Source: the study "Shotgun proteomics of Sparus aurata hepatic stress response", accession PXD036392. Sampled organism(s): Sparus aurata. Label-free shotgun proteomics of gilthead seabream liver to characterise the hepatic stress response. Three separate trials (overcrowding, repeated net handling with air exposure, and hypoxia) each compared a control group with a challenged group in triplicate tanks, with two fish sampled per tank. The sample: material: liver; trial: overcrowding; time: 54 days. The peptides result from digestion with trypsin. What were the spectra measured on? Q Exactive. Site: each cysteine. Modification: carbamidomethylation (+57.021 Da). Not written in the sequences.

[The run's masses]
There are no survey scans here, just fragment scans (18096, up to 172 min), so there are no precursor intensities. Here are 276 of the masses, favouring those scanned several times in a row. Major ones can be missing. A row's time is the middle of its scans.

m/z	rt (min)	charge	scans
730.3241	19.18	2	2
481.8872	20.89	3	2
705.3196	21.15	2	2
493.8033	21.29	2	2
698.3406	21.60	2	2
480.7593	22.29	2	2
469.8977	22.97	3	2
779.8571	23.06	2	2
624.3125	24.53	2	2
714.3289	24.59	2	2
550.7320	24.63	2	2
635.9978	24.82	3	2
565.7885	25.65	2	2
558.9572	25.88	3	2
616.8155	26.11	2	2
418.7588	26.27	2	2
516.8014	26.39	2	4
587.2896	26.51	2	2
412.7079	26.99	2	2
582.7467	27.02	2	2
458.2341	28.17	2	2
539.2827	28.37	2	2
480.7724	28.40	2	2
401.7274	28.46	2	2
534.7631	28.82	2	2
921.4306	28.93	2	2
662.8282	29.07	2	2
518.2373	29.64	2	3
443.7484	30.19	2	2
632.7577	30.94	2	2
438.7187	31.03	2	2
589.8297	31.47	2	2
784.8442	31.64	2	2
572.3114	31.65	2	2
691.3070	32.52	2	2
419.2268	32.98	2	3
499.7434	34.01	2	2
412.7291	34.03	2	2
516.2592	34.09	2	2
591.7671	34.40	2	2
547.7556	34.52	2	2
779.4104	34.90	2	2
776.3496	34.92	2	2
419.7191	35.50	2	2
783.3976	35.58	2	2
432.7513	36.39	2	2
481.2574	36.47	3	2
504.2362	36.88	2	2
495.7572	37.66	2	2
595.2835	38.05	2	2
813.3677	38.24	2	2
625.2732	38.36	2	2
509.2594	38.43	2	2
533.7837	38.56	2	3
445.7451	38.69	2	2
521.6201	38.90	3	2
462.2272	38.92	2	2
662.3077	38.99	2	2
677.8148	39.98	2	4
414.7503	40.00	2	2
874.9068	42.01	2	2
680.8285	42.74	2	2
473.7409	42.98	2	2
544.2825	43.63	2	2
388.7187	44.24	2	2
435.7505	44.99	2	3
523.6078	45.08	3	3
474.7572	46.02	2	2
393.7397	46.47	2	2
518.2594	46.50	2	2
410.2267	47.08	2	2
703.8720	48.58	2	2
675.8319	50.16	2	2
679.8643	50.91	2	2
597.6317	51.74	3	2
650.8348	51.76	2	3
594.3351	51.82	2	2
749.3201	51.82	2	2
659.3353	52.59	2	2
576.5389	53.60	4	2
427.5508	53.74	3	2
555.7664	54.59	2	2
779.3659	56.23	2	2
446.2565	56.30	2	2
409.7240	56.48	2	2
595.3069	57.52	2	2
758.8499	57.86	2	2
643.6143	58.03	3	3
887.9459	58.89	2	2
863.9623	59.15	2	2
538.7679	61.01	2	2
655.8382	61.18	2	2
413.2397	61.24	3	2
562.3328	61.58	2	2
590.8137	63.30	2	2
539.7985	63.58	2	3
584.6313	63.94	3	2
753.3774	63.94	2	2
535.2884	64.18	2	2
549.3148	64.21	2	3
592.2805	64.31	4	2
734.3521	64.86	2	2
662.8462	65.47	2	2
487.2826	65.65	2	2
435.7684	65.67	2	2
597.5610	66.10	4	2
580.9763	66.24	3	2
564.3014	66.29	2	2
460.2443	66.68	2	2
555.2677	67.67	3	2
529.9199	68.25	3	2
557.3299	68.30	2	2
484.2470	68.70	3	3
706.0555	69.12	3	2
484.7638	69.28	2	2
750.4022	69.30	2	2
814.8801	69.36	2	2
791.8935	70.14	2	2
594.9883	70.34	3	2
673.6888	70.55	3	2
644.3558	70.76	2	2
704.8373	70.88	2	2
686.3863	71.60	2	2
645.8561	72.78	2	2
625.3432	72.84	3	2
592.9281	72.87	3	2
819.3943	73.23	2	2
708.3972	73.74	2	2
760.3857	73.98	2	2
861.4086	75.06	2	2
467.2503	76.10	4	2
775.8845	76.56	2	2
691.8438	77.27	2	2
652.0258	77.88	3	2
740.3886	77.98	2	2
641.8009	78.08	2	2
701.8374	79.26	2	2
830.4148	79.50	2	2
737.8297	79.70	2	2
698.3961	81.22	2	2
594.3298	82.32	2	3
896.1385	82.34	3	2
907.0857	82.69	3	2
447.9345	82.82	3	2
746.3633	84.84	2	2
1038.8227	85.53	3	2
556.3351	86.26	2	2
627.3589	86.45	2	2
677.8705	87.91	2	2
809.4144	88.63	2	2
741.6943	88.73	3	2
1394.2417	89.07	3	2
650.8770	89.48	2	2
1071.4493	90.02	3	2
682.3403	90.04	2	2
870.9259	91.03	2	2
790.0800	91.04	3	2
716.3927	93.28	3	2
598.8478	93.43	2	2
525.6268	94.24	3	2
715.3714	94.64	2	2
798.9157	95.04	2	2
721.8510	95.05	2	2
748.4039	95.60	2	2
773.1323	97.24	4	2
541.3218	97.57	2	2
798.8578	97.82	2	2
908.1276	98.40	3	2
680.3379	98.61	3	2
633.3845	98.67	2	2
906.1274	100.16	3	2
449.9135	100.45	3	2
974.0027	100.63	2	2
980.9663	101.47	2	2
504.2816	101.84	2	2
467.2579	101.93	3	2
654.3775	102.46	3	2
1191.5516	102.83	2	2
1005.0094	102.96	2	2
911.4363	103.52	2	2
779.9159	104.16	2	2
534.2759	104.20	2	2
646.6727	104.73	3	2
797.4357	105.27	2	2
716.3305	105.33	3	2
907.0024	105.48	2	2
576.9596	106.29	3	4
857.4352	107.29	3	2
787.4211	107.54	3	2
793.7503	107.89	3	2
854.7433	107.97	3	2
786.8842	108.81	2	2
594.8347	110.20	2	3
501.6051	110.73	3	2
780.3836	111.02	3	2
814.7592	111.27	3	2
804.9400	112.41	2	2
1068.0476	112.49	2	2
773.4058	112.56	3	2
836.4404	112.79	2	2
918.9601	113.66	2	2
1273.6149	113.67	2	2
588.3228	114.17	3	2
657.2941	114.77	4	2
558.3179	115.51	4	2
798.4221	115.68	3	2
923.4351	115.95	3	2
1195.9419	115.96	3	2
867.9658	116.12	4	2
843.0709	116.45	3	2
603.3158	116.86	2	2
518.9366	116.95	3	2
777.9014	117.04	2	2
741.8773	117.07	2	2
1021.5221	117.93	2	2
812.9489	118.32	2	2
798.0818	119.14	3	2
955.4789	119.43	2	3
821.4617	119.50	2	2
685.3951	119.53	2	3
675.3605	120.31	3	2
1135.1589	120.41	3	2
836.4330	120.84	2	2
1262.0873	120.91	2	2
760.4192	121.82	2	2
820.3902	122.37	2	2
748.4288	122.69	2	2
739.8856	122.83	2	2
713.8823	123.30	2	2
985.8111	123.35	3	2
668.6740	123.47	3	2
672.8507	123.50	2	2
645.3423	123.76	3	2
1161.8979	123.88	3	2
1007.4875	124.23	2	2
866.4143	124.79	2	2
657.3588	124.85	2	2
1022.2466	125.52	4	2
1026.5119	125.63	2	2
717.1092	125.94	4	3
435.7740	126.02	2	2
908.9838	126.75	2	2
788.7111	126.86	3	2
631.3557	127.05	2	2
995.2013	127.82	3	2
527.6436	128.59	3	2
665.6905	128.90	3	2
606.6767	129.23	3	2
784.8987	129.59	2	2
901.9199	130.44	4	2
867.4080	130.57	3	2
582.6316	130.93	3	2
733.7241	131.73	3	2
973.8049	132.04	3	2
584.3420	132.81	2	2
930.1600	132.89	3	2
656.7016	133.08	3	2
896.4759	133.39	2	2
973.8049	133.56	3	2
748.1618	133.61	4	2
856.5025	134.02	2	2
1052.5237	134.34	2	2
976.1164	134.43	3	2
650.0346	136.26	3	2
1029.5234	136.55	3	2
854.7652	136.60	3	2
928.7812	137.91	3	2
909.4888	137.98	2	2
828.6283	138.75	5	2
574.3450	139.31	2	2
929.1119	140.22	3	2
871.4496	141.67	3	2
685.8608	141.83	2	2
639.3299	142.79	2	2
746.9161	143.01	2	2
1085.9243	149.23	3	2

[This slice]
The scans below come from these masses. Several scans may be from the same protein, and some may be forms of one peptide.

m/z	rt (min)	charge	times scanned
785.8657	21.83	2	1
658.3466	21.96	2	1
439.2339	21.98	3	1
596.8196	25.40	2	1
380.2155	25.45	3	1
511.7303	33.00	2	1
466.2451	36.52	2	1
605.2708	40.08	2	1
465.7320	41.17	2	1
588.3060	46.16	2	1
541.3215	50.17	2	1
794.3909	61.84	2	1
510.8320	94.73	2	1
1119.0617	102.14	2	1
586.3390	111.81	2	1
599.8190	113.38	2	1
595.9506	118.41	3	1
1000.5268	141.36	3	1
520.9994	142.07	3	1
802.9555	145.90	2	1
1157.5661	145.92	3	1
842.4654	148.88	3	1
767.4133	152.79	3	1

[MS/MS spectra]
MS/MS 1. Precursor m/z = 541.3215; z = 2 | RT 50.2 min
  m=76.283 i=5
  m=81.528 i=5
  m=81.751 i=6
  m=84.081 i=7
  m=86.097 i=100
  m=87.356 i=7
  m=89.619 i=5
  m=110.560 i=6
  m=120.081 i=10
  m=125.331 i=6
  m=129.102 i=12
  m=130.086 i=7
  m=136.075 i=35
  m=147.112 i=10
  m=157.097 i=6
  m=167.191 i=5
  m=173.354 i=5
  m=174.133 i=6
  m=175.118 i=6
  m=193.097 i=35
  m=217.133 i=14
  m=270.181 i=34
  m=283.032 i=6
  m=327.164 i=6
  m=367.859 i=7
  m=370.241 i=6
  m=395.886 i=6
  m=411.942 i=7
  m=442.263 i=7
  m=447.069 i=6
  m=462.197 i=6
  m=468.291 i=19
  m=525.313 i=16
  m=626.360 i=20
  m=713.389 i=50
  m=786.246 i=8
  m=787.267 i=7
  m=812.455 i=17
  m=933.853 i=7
Leading candidate: VGLVSTGPPVR
How sure: 99%
From: Aminomethyltransferase (AMT, A0A671YXI7)
Identified fragments:
- 175.118: y1
- 468.291: y4
- 525.313: y5
- 626.360: y6
- 713.389: y7
- 812.455: y8
- 157.097: b2
- 270.181: b3
- 129.102: a2
- 86.097: immonium L/I

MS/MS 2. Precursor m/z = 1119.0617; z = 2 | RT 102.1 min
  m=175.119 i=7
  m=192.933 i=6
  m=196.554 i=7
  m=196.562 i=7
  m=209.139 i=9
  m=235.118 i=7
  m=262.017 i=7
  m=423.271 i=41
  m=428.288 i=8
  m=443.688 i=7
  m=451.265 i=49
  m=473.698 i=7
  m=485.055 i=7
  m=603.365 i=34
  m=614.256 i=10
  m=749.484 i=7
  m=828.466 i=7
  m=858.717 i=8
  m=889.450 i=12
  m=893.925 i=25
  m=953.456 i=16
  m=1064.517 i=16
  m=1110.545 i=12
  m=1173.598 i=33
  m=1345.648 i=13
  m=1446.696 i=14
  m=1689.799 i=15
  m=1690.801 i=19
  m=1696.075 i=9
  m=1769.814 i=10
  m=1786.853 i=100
Leading candidate: ITVHPGWTGDLGNGNDIAIMR
How sure: 90%
From: Elastase-1-like (LOC115570425, A0A671XNM8)
Identified fragments:
- 175.119: y1
- 603.365: y5
- 889.450: y8
- 1173.598: y11
- 1345.648: y13
- 1446.696: y14
- 1689.799: y16
- 1786.853: y17
- 893.925: y17++
- 451.265: b4
- 1064.517: b10
- 1769.814: y17-NH3
- 953.456: y18-H2O++
- 423.271: a4
- 1110.545: prec-NH3++
- 235.118: internal HP
- 614.256: internal PGWTGD
- 1690.801: y16 isotope

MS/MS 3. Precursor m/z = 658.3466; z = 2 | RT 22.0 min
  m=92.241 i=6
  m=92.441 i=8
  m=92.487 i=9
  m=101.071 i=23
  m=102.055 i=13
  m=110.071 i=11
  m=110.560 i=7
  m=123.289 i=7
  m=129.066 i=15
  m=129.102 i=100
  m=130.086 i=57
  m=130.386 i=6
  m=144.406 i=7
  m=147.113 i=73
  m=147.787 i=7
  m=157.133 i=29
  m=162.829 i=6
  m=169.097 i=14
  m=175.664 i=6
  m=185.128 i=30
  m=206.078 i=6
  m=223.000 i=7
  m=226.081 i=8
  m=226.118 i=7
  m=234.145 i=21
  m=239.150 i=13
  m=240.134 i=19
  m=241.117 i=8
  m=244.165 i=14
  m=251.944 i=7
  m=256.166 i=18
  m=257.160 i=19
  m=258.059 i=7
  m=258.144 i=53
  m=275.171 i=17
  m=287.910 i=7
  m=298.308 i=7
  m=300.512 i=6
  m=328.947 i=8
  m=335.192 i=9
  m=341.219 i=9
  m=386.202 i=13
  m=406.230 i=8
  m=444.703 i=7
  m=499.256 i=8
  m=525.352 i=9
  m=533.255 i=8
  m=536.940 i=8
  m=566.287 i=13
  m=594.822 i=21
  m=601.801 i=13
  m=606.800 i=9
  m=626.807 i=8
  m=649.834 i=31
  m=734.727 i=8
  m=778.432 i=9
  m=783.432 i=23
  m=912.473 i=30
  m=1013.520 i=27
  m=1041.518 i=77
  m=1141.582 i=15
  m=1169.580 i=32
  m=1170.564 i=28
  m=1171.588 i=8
Leading candidate: LAALREEEEQK
How sure: 99%
From: Tripartite motif containing 35-12 (A0A671WMY2)
Identified fragments:
- 147.113: y1
- 275.171: y2
- 533.255: y4
- 566.287: y9++
- 601.801: y10++
- 185.128: b2
- 256.166: b3
- 525.352: b5
- 783.432: b7
- 912.473: b8
- 1041.518: b9
- 1169.580: b10
- 129.102: y1-H2O
- 130.086: y1-NH3
- 257.160: y2-H2O
- 258.144: y2-NH3
- 386.202: y3-H2O
- 157.133: a2
- 1013.520: a9
- 1141.582: a10
- 649.834: prec-NH3++
- 101.071: immonium Q
- 102.055: immonium E

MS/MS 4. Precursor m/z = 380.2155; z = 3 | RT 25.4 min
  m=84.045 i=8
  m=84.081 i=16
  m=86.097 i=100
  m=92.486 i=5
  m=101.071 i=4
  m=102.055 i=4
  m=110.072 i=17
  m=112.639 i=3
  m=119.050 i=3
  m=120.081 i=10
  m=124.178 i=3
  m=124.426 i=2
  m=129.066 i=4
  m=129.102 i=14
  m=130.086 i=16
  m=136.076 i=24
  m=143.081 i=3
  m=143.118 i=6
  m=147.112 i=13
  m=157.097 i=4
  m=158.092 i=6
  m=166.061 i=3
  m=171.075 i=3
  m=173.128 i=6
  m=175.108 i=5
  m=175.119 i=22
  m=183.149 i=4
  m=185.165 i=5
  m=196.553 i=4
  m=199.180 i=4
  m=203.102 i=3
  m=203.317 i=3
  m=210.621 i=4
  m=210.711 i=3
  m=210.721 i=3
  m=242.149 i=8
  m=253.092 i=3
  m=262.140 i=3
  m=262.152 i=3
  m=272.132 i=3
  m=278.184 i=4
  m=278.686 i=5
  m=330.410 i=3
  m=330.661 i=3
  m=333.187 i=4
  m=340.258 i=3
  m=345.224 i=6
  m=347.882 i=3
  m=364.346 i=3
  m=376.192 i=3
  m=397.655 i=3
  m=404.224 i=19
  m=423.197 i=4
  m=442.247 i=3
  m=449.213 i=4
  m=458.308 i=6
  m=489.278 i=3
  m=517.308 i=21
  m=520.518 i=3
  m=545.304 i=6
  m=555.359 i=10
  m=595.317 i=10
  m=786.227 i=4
Leading candidate: QISHALLNSR
How sure: 55%
From: Exopolyphosphatase PRUNE1-like (LOC115577664, A0A671URM8), if the peptide is right
Identified fragments:
- 175.119: y1
- 262.152: y2
- 376.192: y3
- 489.278: y4
- 242.149: b2
- 158.092: y1-NH3
- 449.213: b4-NH3
- 101.071: a1
- 84.045: immonium Q-NH3
- 86.097: immonium L/I
- 110.072: immonium H

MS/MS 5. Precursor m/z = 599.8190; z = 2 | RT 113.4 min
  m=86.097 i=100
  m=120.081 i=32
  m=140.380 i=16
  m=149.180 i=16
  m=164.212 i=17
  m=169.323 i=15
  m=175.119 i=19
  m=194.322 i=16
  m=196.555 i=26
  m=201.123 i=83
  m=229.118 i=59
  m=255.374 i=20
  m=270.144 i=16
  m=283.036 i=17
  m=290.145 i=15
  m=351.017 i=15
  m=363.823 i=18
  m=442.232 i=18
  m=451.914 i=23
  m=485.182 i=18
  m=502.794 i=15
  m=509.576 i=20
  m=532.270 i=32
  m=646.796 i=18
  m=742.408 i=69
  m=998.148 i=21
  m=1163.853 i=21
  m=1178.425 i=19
Leading candidate: DLLDPIIEDR
How sure: 99%
From: creatine kinase (CKB, A0A671XBG1)
Identified fragments:
- 175.119: y1
- 290.145: y2
- 532.270: y4
- 742.408: y6
- 229.118: b2
- 201.123: a2
- 86.097: immonium L/I

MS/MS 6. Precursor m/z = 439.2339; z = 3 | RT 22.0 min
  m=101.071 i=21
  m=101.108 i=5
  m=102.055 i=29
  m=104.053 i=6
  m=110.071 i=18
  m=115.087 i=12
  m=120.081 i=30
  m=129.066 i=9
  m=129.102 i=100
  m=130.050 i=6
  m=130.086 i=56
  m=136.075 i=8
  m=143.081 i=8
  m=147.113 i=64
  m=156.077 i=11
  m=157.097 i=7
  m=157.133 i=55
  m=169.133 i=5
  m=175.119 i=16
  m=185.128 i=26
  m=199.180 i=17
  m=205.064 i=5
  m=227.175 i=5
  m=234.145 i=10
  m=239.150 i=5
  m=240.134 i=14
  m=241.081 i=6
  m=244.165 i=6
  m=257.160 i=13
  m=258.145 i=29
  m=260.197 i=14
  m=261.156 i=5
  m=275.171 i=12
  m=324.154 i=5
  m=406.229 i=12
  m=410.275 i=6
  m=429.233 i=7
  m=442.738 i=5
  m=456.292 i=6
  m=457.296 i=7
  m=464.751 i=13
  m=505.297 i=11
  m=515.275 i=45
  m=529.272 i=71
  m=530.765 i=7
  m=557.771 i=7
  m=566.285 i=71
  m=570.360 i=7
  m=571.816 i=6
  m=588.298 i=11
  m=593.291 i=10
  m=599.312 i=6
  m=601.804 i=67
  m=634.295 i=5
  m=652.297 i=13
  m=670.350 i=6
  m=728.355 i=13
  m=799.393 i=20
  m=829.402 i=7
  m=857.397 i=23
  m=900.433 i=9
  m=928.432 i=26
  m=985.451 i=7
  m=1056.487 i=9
The same neutral mass as scan 3, at another charge and at about the same time. The peaks in common include scan 3's b2, y1, y2, y9++ and y10++.
Leading candidate: LAALREEEEQK
How sure: 99%
From: Tripartite motif containing 35-12 (A0A671WMY2)
Identified fragments:
- 147.113: y1
- 275.171: y2
- 530.765: y8++
- 566.285: y9++
- 601.804: y10++
- 185.128: b2
- 129.102: y1-H2O
- 130.086: y1-NH3
- 257.160: y2-H2O
- 258.145: y2-NH3
- 557.771: y9-NH3++
- 593.291: y10-NH3++
- 157.133: a2
- 101.071: immonium Q
- 101.108: immonium K
- 102.055: immonium E

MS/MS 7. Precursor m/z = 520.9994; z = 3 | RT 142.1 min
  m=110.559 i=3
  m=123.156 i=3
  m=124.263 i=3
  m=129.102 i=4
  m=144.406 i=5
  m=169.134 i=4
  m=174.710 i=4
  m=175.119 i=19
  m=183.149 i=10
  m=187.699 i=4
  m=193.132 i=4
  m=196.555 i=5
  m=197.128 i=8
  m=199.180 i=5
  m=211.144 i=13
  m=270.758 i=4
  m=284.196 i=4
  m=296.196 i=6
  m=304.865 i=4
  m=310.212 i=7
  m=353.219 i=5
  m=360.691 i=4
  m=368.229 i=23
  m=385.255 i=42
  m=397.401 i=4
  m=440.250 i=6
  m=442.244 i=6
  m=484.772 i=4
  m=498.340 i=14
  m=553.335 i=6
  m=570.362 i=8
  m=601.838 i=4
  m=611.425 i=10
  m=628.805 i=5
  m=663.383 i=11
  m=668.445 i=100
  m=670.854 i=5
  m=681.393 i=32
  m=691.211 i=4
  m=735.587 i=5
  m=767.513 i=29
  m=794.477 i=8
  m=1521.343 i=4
Leading candidate: LPVVGSQIVGLIPLR
How sure: 99%
From: Formimidoyltransferase-cyclodeaminase (FTCD, A0A671YZ77)
Identified fragments:
- 175.119: y1
- 385.255: y3
- 193.132: y3++
- 498.340: y4
- 611.425: y5
- 668.445: y6
- 767.513: y7
- 211.144: b2
- 310.212: b3
- 553.335: b6
- 681.393: b7
- 794.477: b8
- 368.229: y3-NH3
- 663.383: b7-H2O
- 183.149: a2
- 169.134: internal PV-CO
- 197.128: internal PV
- 284.196: internal GLI
- 296.196: internal PVV
- 353.219: internal PVVG
- 440.250: internal PVVGS

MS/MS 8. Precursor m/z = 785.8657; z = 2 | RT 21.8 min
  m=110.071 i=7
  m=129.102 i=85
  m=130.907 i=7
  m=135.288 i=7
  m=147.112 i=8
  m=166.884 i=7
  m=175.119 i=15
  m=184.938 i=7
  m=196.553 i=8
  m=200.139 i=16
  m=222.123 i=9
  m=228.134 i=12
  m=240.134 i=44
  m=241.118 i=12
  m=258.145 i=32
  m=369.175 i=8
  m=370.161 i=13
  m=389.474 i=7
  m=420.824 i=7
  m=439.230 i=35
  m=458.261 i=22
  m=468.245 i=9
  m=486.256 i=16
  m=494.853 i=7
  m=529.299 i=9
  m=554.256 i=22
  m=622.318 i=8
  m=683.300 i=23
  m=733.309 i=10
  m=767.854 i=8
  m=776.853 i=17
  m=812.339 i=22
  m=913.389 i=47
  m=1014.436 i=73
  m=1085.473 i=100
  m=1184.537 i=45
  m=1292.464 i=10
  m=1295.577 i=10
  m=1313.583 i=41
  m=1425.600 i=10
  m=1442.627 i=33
Leading candidate: KEEVATTEEDTYR
How sure: 99%
From: Metalloendopeptidase (LOC115580127, A0A671UHR6)
Identified fragments:
- 175.119: y1
- 439.230: y3
- 554.256: y4
- 683.300: y5
- 812.339: y6
- 913.389: y7
- 1014.436: y8
- 1085.473: y9
- 1184.537: y10
- 1313.583: y11
- 1442.627: y12
- 258.145: b2
- 486.256: b4
- 1295.577: y11-H2O
- 1425.600: y12-NH3
- 240.134: b2-H2O
- 241.118: b2-NH3
- 369.175: b3-H2O
- 370.161: b3-NH3
- 468.245: b4-H2O
- 458.261: a4
- 776.853: prec-H2O++

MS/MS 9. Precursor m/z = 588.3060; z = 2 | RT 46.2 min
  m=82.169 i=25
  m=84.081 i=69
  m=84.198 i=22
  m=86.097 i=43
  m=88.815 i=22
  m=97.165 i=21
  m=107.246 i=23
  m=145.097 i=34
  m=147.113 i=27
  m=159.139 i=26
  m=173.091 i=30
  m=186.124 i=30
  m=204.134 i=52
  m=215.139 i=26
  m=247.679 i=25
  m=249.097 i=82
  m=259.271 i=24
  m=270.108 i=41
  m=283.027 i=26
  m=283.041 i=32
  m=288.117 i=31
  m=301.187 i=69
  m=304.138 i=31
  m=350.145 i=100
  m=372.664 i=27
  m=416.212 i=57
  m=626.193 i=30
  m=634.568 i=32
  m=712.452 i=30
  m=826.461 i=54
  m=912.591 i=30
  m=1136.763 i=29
Leading candidate: (pyro)-QHTPILSPDGK
How sure: 99%
From: Aminomethyltransferase (AMT, A0A671YXI7)
Identified fragments:
- 147.113: y1
- 204.134: y2
- 416.212: y4
- 826.461: y8
- 249.097: b2
- 350.145: b3
- 186.124: y2-H2O
- 270.108: internal PDG
- 84.081: immonium K-NH3
- 86.097: immonium L/I

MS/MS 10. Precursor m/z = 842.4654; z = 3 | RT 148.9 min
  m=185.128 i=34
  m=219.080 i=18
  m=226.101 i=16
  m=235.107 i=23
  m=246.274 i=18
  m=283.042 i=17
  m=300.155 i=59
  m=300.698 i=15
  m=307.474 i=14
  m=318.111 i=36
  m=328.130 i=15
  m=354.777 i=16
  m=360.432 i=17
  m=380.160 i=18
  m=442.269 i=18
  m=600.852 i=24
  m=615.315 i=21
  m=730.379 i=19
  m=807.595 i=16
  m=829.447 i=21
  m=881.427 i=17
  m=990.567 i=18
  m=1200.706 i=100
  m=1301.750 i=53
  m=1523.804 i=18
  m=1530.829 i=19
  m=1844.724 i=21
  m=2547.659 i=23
Leading candidate: ALDMALLYSFVTPLTSMVVTKPK
How sure: 90%
From: Inter-alpha-trypsin inhibitor heavy chain H3 (ITIH3, A0A671VC43)
Identified fragments:
- 990.567: y9
- 1200.706: y11
- 600.852: y11++
- 1301.750: y12
- 185.128: b2
- 300.155: b3
- 615.315: b6
- 219.080: internal SM
- 235.107: internal SF
- 318.111: internal DMA

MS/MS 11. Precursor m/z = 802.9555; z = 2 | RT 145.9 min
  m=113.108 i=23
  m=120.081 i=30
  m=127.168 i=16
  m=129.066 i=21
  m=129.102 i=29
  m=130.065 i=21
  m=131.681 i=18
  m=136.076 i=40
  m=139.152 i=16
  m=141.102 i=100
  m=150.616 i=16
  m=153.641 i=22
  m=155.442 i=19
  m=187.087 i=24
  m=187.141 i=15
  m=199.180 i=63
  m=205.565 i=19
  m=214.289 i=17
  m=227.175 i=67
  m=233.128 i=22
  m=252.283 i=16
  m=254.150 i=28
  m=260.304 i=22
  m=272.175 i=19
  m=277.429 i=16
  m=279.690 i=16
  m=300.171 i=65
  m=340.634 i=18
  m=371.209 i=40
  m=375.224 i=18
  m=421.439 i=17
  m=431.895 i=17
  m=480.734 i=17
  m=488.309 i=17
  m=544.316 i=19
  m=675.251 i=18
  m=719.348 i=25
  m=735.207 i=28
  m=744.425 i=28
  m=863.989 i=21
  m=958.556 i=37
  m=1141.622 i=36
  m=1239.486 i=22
Leading candidate: LWAYLTIQQLLDK
How sure: 99%
From: Inter-alpha-trypsin inhibitor heavy chain H3 (ITIH3, A0A671VC43)
Identified fragments:
- 375.224: y3
- 488.309: y4
- 744.425: y6
- 958.556: y8
- 300.171: b2
- 371.209: b3
- 129.102: y1-H2O
- 272.175: a2
- 136.076: immonium Y

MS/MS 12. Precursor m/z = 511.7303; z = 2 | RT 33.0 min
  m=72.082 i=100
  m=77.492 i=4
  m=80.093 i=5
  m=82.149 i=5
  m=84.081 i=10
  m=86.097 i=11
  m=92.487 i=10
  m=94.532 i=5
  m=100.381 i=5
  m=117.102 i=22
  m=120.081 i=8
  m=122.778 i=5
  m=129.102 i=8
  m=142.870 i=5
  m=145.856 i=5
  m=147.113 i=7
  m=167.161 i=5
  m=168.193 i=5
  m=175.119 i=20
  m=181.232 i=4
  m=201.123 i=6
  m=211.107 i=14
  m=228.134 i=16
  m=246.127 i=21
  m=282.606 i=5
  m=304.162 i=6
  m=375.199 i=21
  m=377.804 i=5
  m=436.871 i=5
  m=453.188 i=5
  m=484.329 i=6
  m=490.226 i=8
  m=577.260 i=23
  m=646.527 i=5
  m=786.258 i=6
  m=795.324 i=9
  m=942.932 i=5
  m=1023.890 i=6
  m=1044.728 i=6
Leading candidate: (ac)-GKFDDNER
How sure: 98%
From: Potassium voltage-gated channel, Shaw-related subfamily, member 2 (KCNC2, A0A671YQ63)
Identified fragments:
- 175.119: y1
- 304.162: y2
- 795.324: y6
- 228.134: b2
- 375.199: b3
- 490.226: b4
- 211.107: b2-NH3
- 84.081: immonium K-NH3
- 120.081: immonium F

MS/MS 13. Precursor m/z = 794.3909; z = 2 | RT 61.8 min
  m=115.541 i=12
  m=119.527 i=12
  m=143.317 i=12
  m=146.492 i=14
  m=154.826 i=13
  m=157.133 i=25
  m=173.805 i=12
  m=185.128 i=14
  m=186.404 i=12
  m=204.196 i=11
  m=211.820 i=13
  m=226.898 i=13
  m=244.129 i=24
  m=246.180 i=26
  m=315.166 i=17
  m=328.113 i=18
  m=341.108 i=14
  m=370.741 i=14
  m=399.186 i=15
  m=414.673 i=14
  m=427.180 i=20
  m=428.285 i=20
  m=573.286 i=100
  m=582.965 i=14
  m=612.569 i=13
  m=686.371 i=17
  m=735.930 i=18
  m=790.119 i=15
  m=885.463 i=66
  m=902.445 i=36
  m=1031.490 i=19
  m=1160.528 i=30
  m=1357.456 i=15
Leading candidate: LASGVEESEIPDDVK
How sure: 99%
From: non-specific serine/threonine protein kinase (oxsr1, A0A671YA20)
Identified fragments:
- 246.180: y2
- 573.286: y5
- 686.371: y6
- 902.445: y8
- 1031.490: y9
- 1160.528: y10
- 185.128: b2
- 157.133: a2
- 244.129: internal SGV
- 315.166: internal ASGV
- 328.113: internal PDD
- 427.180: internal PDDV

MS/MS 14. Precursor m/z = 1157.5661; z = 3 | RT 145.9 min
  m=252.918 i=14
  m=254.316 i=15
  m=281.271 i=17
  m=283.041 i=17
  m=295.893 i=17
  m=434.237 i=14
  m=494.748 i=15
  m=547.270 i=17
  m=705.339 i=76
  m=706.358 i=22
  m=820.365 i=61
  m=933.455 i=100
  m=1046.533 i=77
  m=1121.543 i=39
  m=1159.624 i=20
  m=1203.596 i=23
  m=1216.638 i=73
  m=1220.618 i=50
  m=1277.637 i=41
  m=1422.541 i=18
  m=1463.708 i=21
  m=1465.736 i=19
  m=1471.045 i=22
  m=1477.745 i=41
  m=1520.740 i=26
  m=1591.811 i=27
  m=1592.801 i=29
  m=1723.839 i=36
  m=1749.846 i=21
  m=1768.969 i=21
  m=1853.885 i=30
Leading candidate: GATWVALHNGGGVGWGEVMNGGFGLLLDGTEEAAK
How sure: 90%
From: Urocanate hydratase (UROC1, A0A671VXR9)
Identified fragments:
- 547.270: y5
- 705.339: y7
- 820.365: y8
- 933.455: y9
- 1046.533: y10
- 1159.624: y11
- 1216.638: y12
- 1477.745: y15
- 1591.811: y16
- 1121.543: b12
- 1220.618: b13
- 1277.637: b14
- 1463.708: b15
- 1520.740: b16
- 1203.596: b13-NH3
- 1592.801: y16 isotope

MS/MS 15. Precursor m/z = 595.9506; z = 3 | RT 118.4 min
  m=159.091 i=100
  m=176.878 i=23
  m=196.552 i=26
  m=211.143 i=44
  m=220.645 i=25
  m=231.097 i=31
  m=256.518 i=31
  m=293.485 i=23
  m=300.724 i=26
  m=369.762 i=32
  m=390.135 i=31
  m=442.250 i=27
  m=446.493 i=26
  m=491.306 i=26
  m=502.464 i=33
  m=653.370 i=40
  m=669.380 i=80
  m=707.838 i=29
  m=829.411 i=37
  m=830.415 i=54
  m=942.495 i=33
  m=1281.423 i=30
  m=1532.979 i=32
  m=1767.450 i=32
Leading candidate: EELGNDWLCPHLFR
How sure: 90%
From: Deoxyribose-phosphate aldolase (DERA, A0A671TPJ9)
Identified fragments:
- 669.380: y5
- 829.411: y6
- 942.495: y7
- 707.838: y11++
- 231.097: a2
- 159.091: immonium W

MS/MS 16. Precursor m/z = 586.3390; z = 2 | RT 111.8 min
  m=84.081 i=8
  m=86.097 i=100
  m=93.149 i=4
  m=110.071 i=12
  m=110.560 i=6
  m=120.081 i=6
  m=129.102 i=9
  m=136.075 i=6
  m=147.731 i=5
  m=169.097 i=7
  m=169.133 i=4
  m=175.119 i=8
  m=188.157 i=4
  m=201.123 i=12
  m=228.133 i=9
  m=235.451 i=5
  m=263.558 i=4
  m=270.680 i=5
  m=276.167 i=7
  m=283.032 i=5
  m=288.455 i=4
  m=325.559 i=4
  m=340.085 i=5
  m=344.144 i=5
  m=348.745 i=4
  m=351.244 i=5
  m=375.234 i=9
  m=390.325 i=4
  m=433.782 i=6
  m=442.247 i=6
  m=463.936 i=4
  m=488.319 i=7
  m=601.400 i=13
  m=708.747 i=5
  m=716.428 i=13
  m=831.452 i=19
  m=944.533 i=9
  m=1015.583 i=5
Leading candidate: GGIIDDLIVTR
How sure: 99%
From: Aminomethyltransferase (AMT, A0A671YXI7)
Identified fragments:
- 175.119: y1
- 276.167: y2
- 375.234: y3
- 488.319: y4
- 601.400: y5
- 716.428: y6
- 831.452: y7
- 944.533: y8
- 228.133: b3
- 201.123: internal VT
- 344.144: internal IDD
- 86.097: immonium L/I

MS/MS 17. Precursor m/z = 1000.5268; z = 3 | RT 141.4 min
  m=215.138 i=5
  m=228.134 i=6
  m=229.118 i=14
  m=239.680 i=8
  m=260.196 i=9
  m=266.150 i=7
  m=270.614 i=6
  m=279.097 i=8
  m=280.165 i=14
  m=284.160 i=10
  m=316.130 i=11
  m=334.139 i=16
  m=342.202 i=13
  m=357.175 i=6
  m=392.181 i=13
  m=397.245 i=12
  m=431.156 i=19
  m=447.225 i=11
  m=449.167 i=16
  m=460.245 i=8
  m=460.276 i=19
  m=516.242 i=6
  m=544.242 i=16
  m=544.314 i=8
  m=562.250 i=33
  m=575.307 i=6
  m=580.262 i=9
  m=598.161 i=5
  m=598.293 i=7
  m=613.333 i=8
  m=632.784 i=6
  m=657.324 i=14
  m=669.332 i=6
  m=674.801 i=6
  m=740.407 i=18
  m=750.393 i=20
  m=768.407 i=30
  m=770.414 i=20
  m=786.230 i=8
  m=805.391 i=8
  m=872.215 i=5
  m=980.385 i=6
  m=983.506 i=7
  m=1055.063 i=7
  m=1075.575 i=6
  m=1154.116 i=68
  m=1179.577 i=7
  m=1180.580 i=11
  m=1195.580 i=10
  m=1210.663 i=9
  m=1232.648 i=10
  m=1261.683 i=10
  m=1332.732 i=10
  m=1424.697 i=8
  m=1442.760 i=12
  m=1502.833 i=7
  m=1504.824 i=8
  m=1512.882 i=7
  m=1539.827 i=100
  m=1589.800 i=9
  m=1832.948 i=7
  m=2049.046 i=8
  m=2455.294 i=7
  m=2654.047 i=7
Leading candidate: LDYSTIPTVVFSHPPIGTVGLTEDEAIK
How sure: 90%
From: Glutathione reductase (GSR, A0A671XW88)
Identified fragments:
- 260.196: y2
- 460.276: y4
- 575.307: y5
- 805.391: y7
- 1232.648: y12
- 1442.760: y14
- 1539.827: y15
- 770.414: y15++
- 1055.063: y20++
- 1154.116: y22++
- 1210.663: y23++
- 229.118: b2
- 392.181: b3
- 580.262: b5
- 562.250: b5-H2O
- 215.138: internal TI
- 279.097: internal DY
- 397.245: internal PTVV
- 544.314: internal PTVVF

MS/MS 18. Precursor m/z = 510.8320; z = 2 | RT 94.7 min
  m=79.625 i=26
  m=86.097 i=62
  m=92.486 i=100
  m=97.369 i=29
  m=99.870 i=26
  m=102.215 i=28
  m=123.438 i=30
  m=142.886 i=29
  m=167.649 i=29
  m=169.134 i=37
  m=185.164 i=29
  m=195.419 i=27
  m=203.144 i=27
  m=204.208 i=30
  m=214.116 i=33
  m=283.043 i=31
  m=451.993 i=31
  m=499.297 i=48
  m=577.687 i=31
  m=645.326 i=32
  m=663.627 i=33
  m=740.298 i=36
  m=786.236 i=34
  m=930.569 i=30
Leading candidate: VLPVLNIPR
How sure: 60%
From: Exopolyphosphatase PRUNE1-like (LOC115577664, A0A671URM8), if the peptide is right
Identified fragments:
- 499.297: y4
- 185.164: a2
- 86.097: immonium L/I

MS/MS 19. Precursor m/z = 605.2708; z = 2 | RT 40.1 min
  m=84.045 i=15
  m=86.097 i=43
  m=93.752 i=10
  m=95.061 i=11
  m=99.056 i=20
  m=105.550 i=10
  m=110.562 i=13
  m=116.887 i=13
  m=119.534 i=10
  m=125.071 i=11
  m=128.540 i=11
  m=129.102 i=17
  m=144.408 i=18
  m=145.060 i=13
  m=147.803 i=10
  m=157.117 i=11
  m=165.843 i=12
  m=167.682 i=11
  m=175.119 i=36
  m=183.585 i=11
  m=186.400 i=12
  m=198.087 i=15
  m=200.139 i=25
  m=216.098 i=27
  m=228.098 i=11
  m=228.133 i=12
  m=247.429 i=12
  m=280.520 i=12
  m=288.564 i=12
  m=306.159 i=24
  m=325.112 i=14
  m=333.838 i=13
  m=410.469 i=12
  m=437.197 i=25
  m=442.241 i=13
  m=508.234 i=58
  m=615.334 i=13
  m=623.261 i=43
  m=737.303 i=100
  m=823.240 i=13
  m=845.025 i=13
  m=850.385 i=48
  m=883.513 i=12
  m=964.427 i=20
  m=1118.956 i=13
Leading candidate: GSTNINDAMMR
How sure: 99%
From: Inter-alpha-trypsin inhibitor heavy chain H3 (ITIH3, A0A671VC43)
Identified fragments:
- 175.119: y1
- 306.159: y2
- 437.197: y3
- 508.234: y4
- 623.261: y5
- 737.303: y6
- 850.385: y7
- 964.427: y8
- 145.060: b2
- 228.098: b3-H2O
- 198.087: internal TN-H2O
- 200.139: internal NI-CO
- 216.098: internal TN
- 228.133: internal NI
- 86.097: immonium L/I

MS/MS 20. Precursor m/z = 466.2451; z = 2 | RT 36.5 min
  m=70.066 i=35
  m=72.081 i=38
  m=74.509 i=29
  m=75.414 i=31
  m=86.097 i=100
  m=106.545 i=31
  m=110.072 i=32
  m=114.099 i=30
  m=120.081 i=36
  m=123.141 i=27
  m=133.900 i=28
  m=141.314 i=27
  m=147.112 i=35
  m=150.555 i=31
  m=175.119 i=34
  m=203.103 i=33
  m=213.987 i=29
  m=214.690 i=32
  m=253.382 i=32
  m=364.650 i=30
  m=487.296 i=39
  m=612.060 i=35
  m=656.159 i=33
Leading candidate: none found

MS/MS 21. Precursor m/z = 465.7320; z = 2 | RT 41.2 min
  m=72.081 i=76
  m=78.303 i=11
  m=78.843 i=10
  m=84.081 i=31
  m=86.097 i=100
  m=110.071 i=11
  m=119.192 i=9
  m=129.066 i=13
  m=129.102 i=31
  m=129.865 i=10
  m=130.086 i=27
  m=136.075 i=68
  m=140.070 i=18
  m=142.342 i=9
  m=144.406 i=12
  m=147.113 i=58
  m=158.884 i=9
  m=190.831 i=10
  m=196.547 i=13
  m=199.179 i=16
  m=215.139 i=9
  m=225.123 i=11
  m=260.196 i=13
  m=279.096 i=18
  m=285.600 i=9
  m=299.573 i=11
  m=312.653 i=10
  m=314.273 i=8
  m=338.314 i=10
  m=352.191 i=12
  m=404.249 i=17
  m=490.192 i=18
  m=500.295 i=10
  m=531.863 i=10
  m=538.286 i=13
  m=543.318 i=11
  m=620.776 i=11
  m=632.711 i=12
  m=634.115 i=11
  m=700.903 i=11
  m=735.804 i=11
Leading candidate: QTYDYLK
How sure: 50%
From: Fibrinogen alpha chain (fga, A0A671UFZ0), if the peptide is right
Identified fragments:
- 147.113: y1
- 260.196: y2
- 538.286: y4
- 129.102: y1-H2O
- 130.086: y1-NH3
- 490.192: b4-H2O
- 84.081: immonium K-NH3
- 86.097: immonium L/I
- 136.075: immonium Y

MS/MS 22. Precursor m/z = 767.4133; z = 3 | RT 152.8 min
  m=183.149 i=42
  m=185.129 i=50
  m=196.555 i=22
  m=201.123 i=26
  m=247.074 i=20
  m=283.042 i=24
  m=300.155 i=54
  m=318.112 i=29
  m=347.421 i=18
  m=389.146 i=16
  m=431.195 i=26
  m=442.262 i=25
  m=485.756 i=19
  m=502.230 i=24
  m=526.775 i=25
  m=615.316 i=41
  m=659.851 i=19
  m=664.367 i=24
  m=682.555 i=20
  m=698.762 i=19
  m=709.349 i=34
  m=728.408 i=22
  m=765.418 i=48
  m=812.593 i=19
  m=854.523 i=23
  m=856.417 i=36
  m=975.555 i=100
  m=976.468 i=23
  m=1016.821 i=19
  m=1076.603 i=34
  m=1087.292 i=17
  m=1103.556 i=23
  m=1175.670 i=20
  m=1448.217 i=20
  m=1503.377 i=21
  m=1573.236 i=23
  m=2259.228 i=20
Compared with scan 10, the neutral mass is about 225.16 Da lighter. Shared peaks include that scan's b2, b3 and b6. Shifted by that mass: that scan's y9 to 765.418 (y7 here), y11 to 975.555 (y9 here), y12 to 1076.603 (y10 here).
Leading candidate: ALDMALLYSFVTPLTSMVVTK
How sure: 99%
From: Inter-alpha-trypsin inhibitor heavy chain H3 (ITIH3, A0A671VC43)
Identified fragments:
- 664.367: y6
- 765.418: y7
- 975.555: y9
- 1076.603: y10
- 1175.670: y11
- 185.129: b2
- 300.155: b3
- 431.195: b4
- 502.230: b5
- 615.316: b6
- 728.408: b7
- 201.123: internal VT
- 247.074: internal DM
- 318.112: internal DMA

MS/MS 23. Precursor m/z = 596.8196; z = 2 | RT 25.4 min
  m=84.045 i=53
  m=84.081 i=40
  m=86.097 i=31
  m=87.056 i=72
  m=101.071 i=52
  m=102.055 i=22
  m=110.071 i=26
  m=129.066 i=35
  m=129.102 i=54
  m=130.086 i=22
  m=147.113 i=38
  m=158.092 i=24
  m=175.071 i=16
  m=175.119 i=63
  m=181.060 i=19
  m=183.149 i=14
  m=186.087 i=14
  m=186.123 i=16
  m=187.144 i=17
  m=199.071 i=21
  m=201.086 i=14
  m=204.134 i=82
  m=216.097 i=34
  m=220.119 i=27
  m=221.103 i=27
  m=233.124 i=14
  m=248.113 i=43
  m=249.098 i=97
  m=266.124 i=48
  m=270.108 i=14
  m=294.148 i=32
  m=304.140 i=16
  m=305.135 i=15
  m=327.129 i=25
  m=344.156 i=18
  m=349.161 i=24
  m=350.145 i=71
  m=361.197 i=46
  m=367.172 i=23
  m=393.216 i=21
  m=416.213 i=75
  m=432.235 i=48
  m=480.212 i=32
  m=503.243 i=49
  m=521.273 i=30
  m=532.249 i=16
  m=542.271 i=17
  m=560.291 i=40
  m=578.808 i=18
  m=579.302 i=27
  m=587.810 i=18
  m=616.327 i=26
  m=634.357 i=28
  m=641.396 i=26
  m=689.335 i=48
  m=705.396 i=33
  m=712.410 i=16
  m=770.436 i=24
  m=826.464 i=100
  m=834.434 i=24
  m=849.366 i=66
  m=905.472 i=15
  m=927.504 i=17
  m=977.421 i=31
Relative to scan 9, this peptide measures about 17.03 Da heavier. Recurring here: that scan's y1, y2, y4 and y8. Moved by the same mass: scan 9's b2 to 266.124, b3 to 367.172.
Leading candidate: QHTPILSPDGK
How sure: 99%
From: Aminomethyltransferase (AMT, A0A671YXI7)
Identified fragments:
- 147.113: y1
- 204.134: y2
- 416.213: y4
- 503.243: y5
- 616.327: y6
- 826.464: y8
- 927.504: y9
- 266.124: b2
- 367.172: b3
- 129.102: y1-H2O
- 130.086: y1-NH3
- 186.123: y2-H2O
- 248.113: b2-H2O
- 249.098: b2-NH3
- 349.161: b3-H2O
- 350.145: b3-NH3
- 101.071: a1
- 587.810: prec-H2O++
- 270.108: internal PDG
- 84.045: immonium Q-NH3
- 84.081: immonium K-NH3
- 86.097: immonium L/I
- 110.071: immonium H
Probable second peptide in the scan: TNQCEQAWR [z=2] - y1 175.119, b2 216.097, b3 344.156, y2 361.197, y3 432.235, y4 560.291, y5 689.335, y6 849.366, y7 977.421

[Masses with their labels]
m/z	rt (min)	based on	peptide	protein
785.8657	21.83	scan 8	KEEVATTEEDTYR	Metalloendopeptidase (A0A671UHR6)
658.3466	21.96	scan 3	LAALREEEEQK	Tripartite motif containing 35-12 (A0A671WMY2)
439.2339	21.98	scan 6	LAALREEEEQK	Tripartite motif containing 35-12 (A0A671WMY2)
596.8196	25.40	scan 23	QHTPILSPDGK	AMT
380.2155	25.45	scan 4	QISHALLNSR (uncertain)	Exopolyphosphatase PRUNE1-like (A0A671URM8), if the peptide is right
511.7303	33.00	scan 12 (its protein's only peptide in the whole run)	(ac)-GKFDDNER	KCNC2 (rests on one peptide)
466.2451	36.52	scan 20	no label	-
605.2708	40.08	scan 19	GSTNINDAMMR	ITIH3
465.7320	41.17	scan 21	QTYDYLK (uncertain)	fga, if the peptide is right
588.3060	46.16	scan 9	(pyro)-QHTPILSPDGK	AMT
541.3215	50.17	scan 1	VGLVSTGPPVR	AMT
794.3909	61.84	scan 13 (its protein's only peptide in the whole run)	LASGVEESEIPDDVK	oxsr1 (rests on one peptide)
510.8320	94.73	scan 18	VLPVLNIPR (uncertain)	Exopolyphosphatase PRUNE1-like (A0A671URM8), if the peptide is right
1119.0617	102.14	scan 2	ITVHPGWTGDLGNGNDIAIMR	Elastase-1-like (A0A671XNM8)
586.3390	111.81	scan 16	GGIIDDLIVTR	AMT
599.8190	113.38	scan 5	DLLDPIIEDR	CKB
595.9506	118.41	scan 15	EELGNDWLCPHLFR	DERA
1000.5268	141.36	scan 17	LDYSTIPTVVFSHPPIGTVGLTEDEAIK	GSR
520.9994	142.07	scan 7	LPVVGSQIVGLIPLR	FTCD
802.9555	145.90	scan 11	LWAYLTIQQLLDK	ITIH3
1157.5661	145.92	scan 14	GATWVALHNGGGVGWGEVMNGGFGLLLDGTEEAAK	UROC1
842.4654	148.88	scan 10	ALDMALLYSFVTPLTSMVVTKPK	ITIH3
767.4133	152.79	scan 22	ALDMALLYSFVTPLTSMVVTK	ITIH3

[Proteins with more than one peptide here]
- Scans 1, 9, 16 and 23: 3 peptides of Aminomethyltransferase (AMT, A0A671YXI7). These scans cover residues 143-153 and 340-361 of its 421 residues.
- Scans 10, 11, 19 and 22: 4 peptides of Inter-alpha-trypsin inhibitor heavy chain H3 (ITIH3, A0A671VC43). These scans cover residues 372-382, 562-574 and 590-612 of its 886 residues.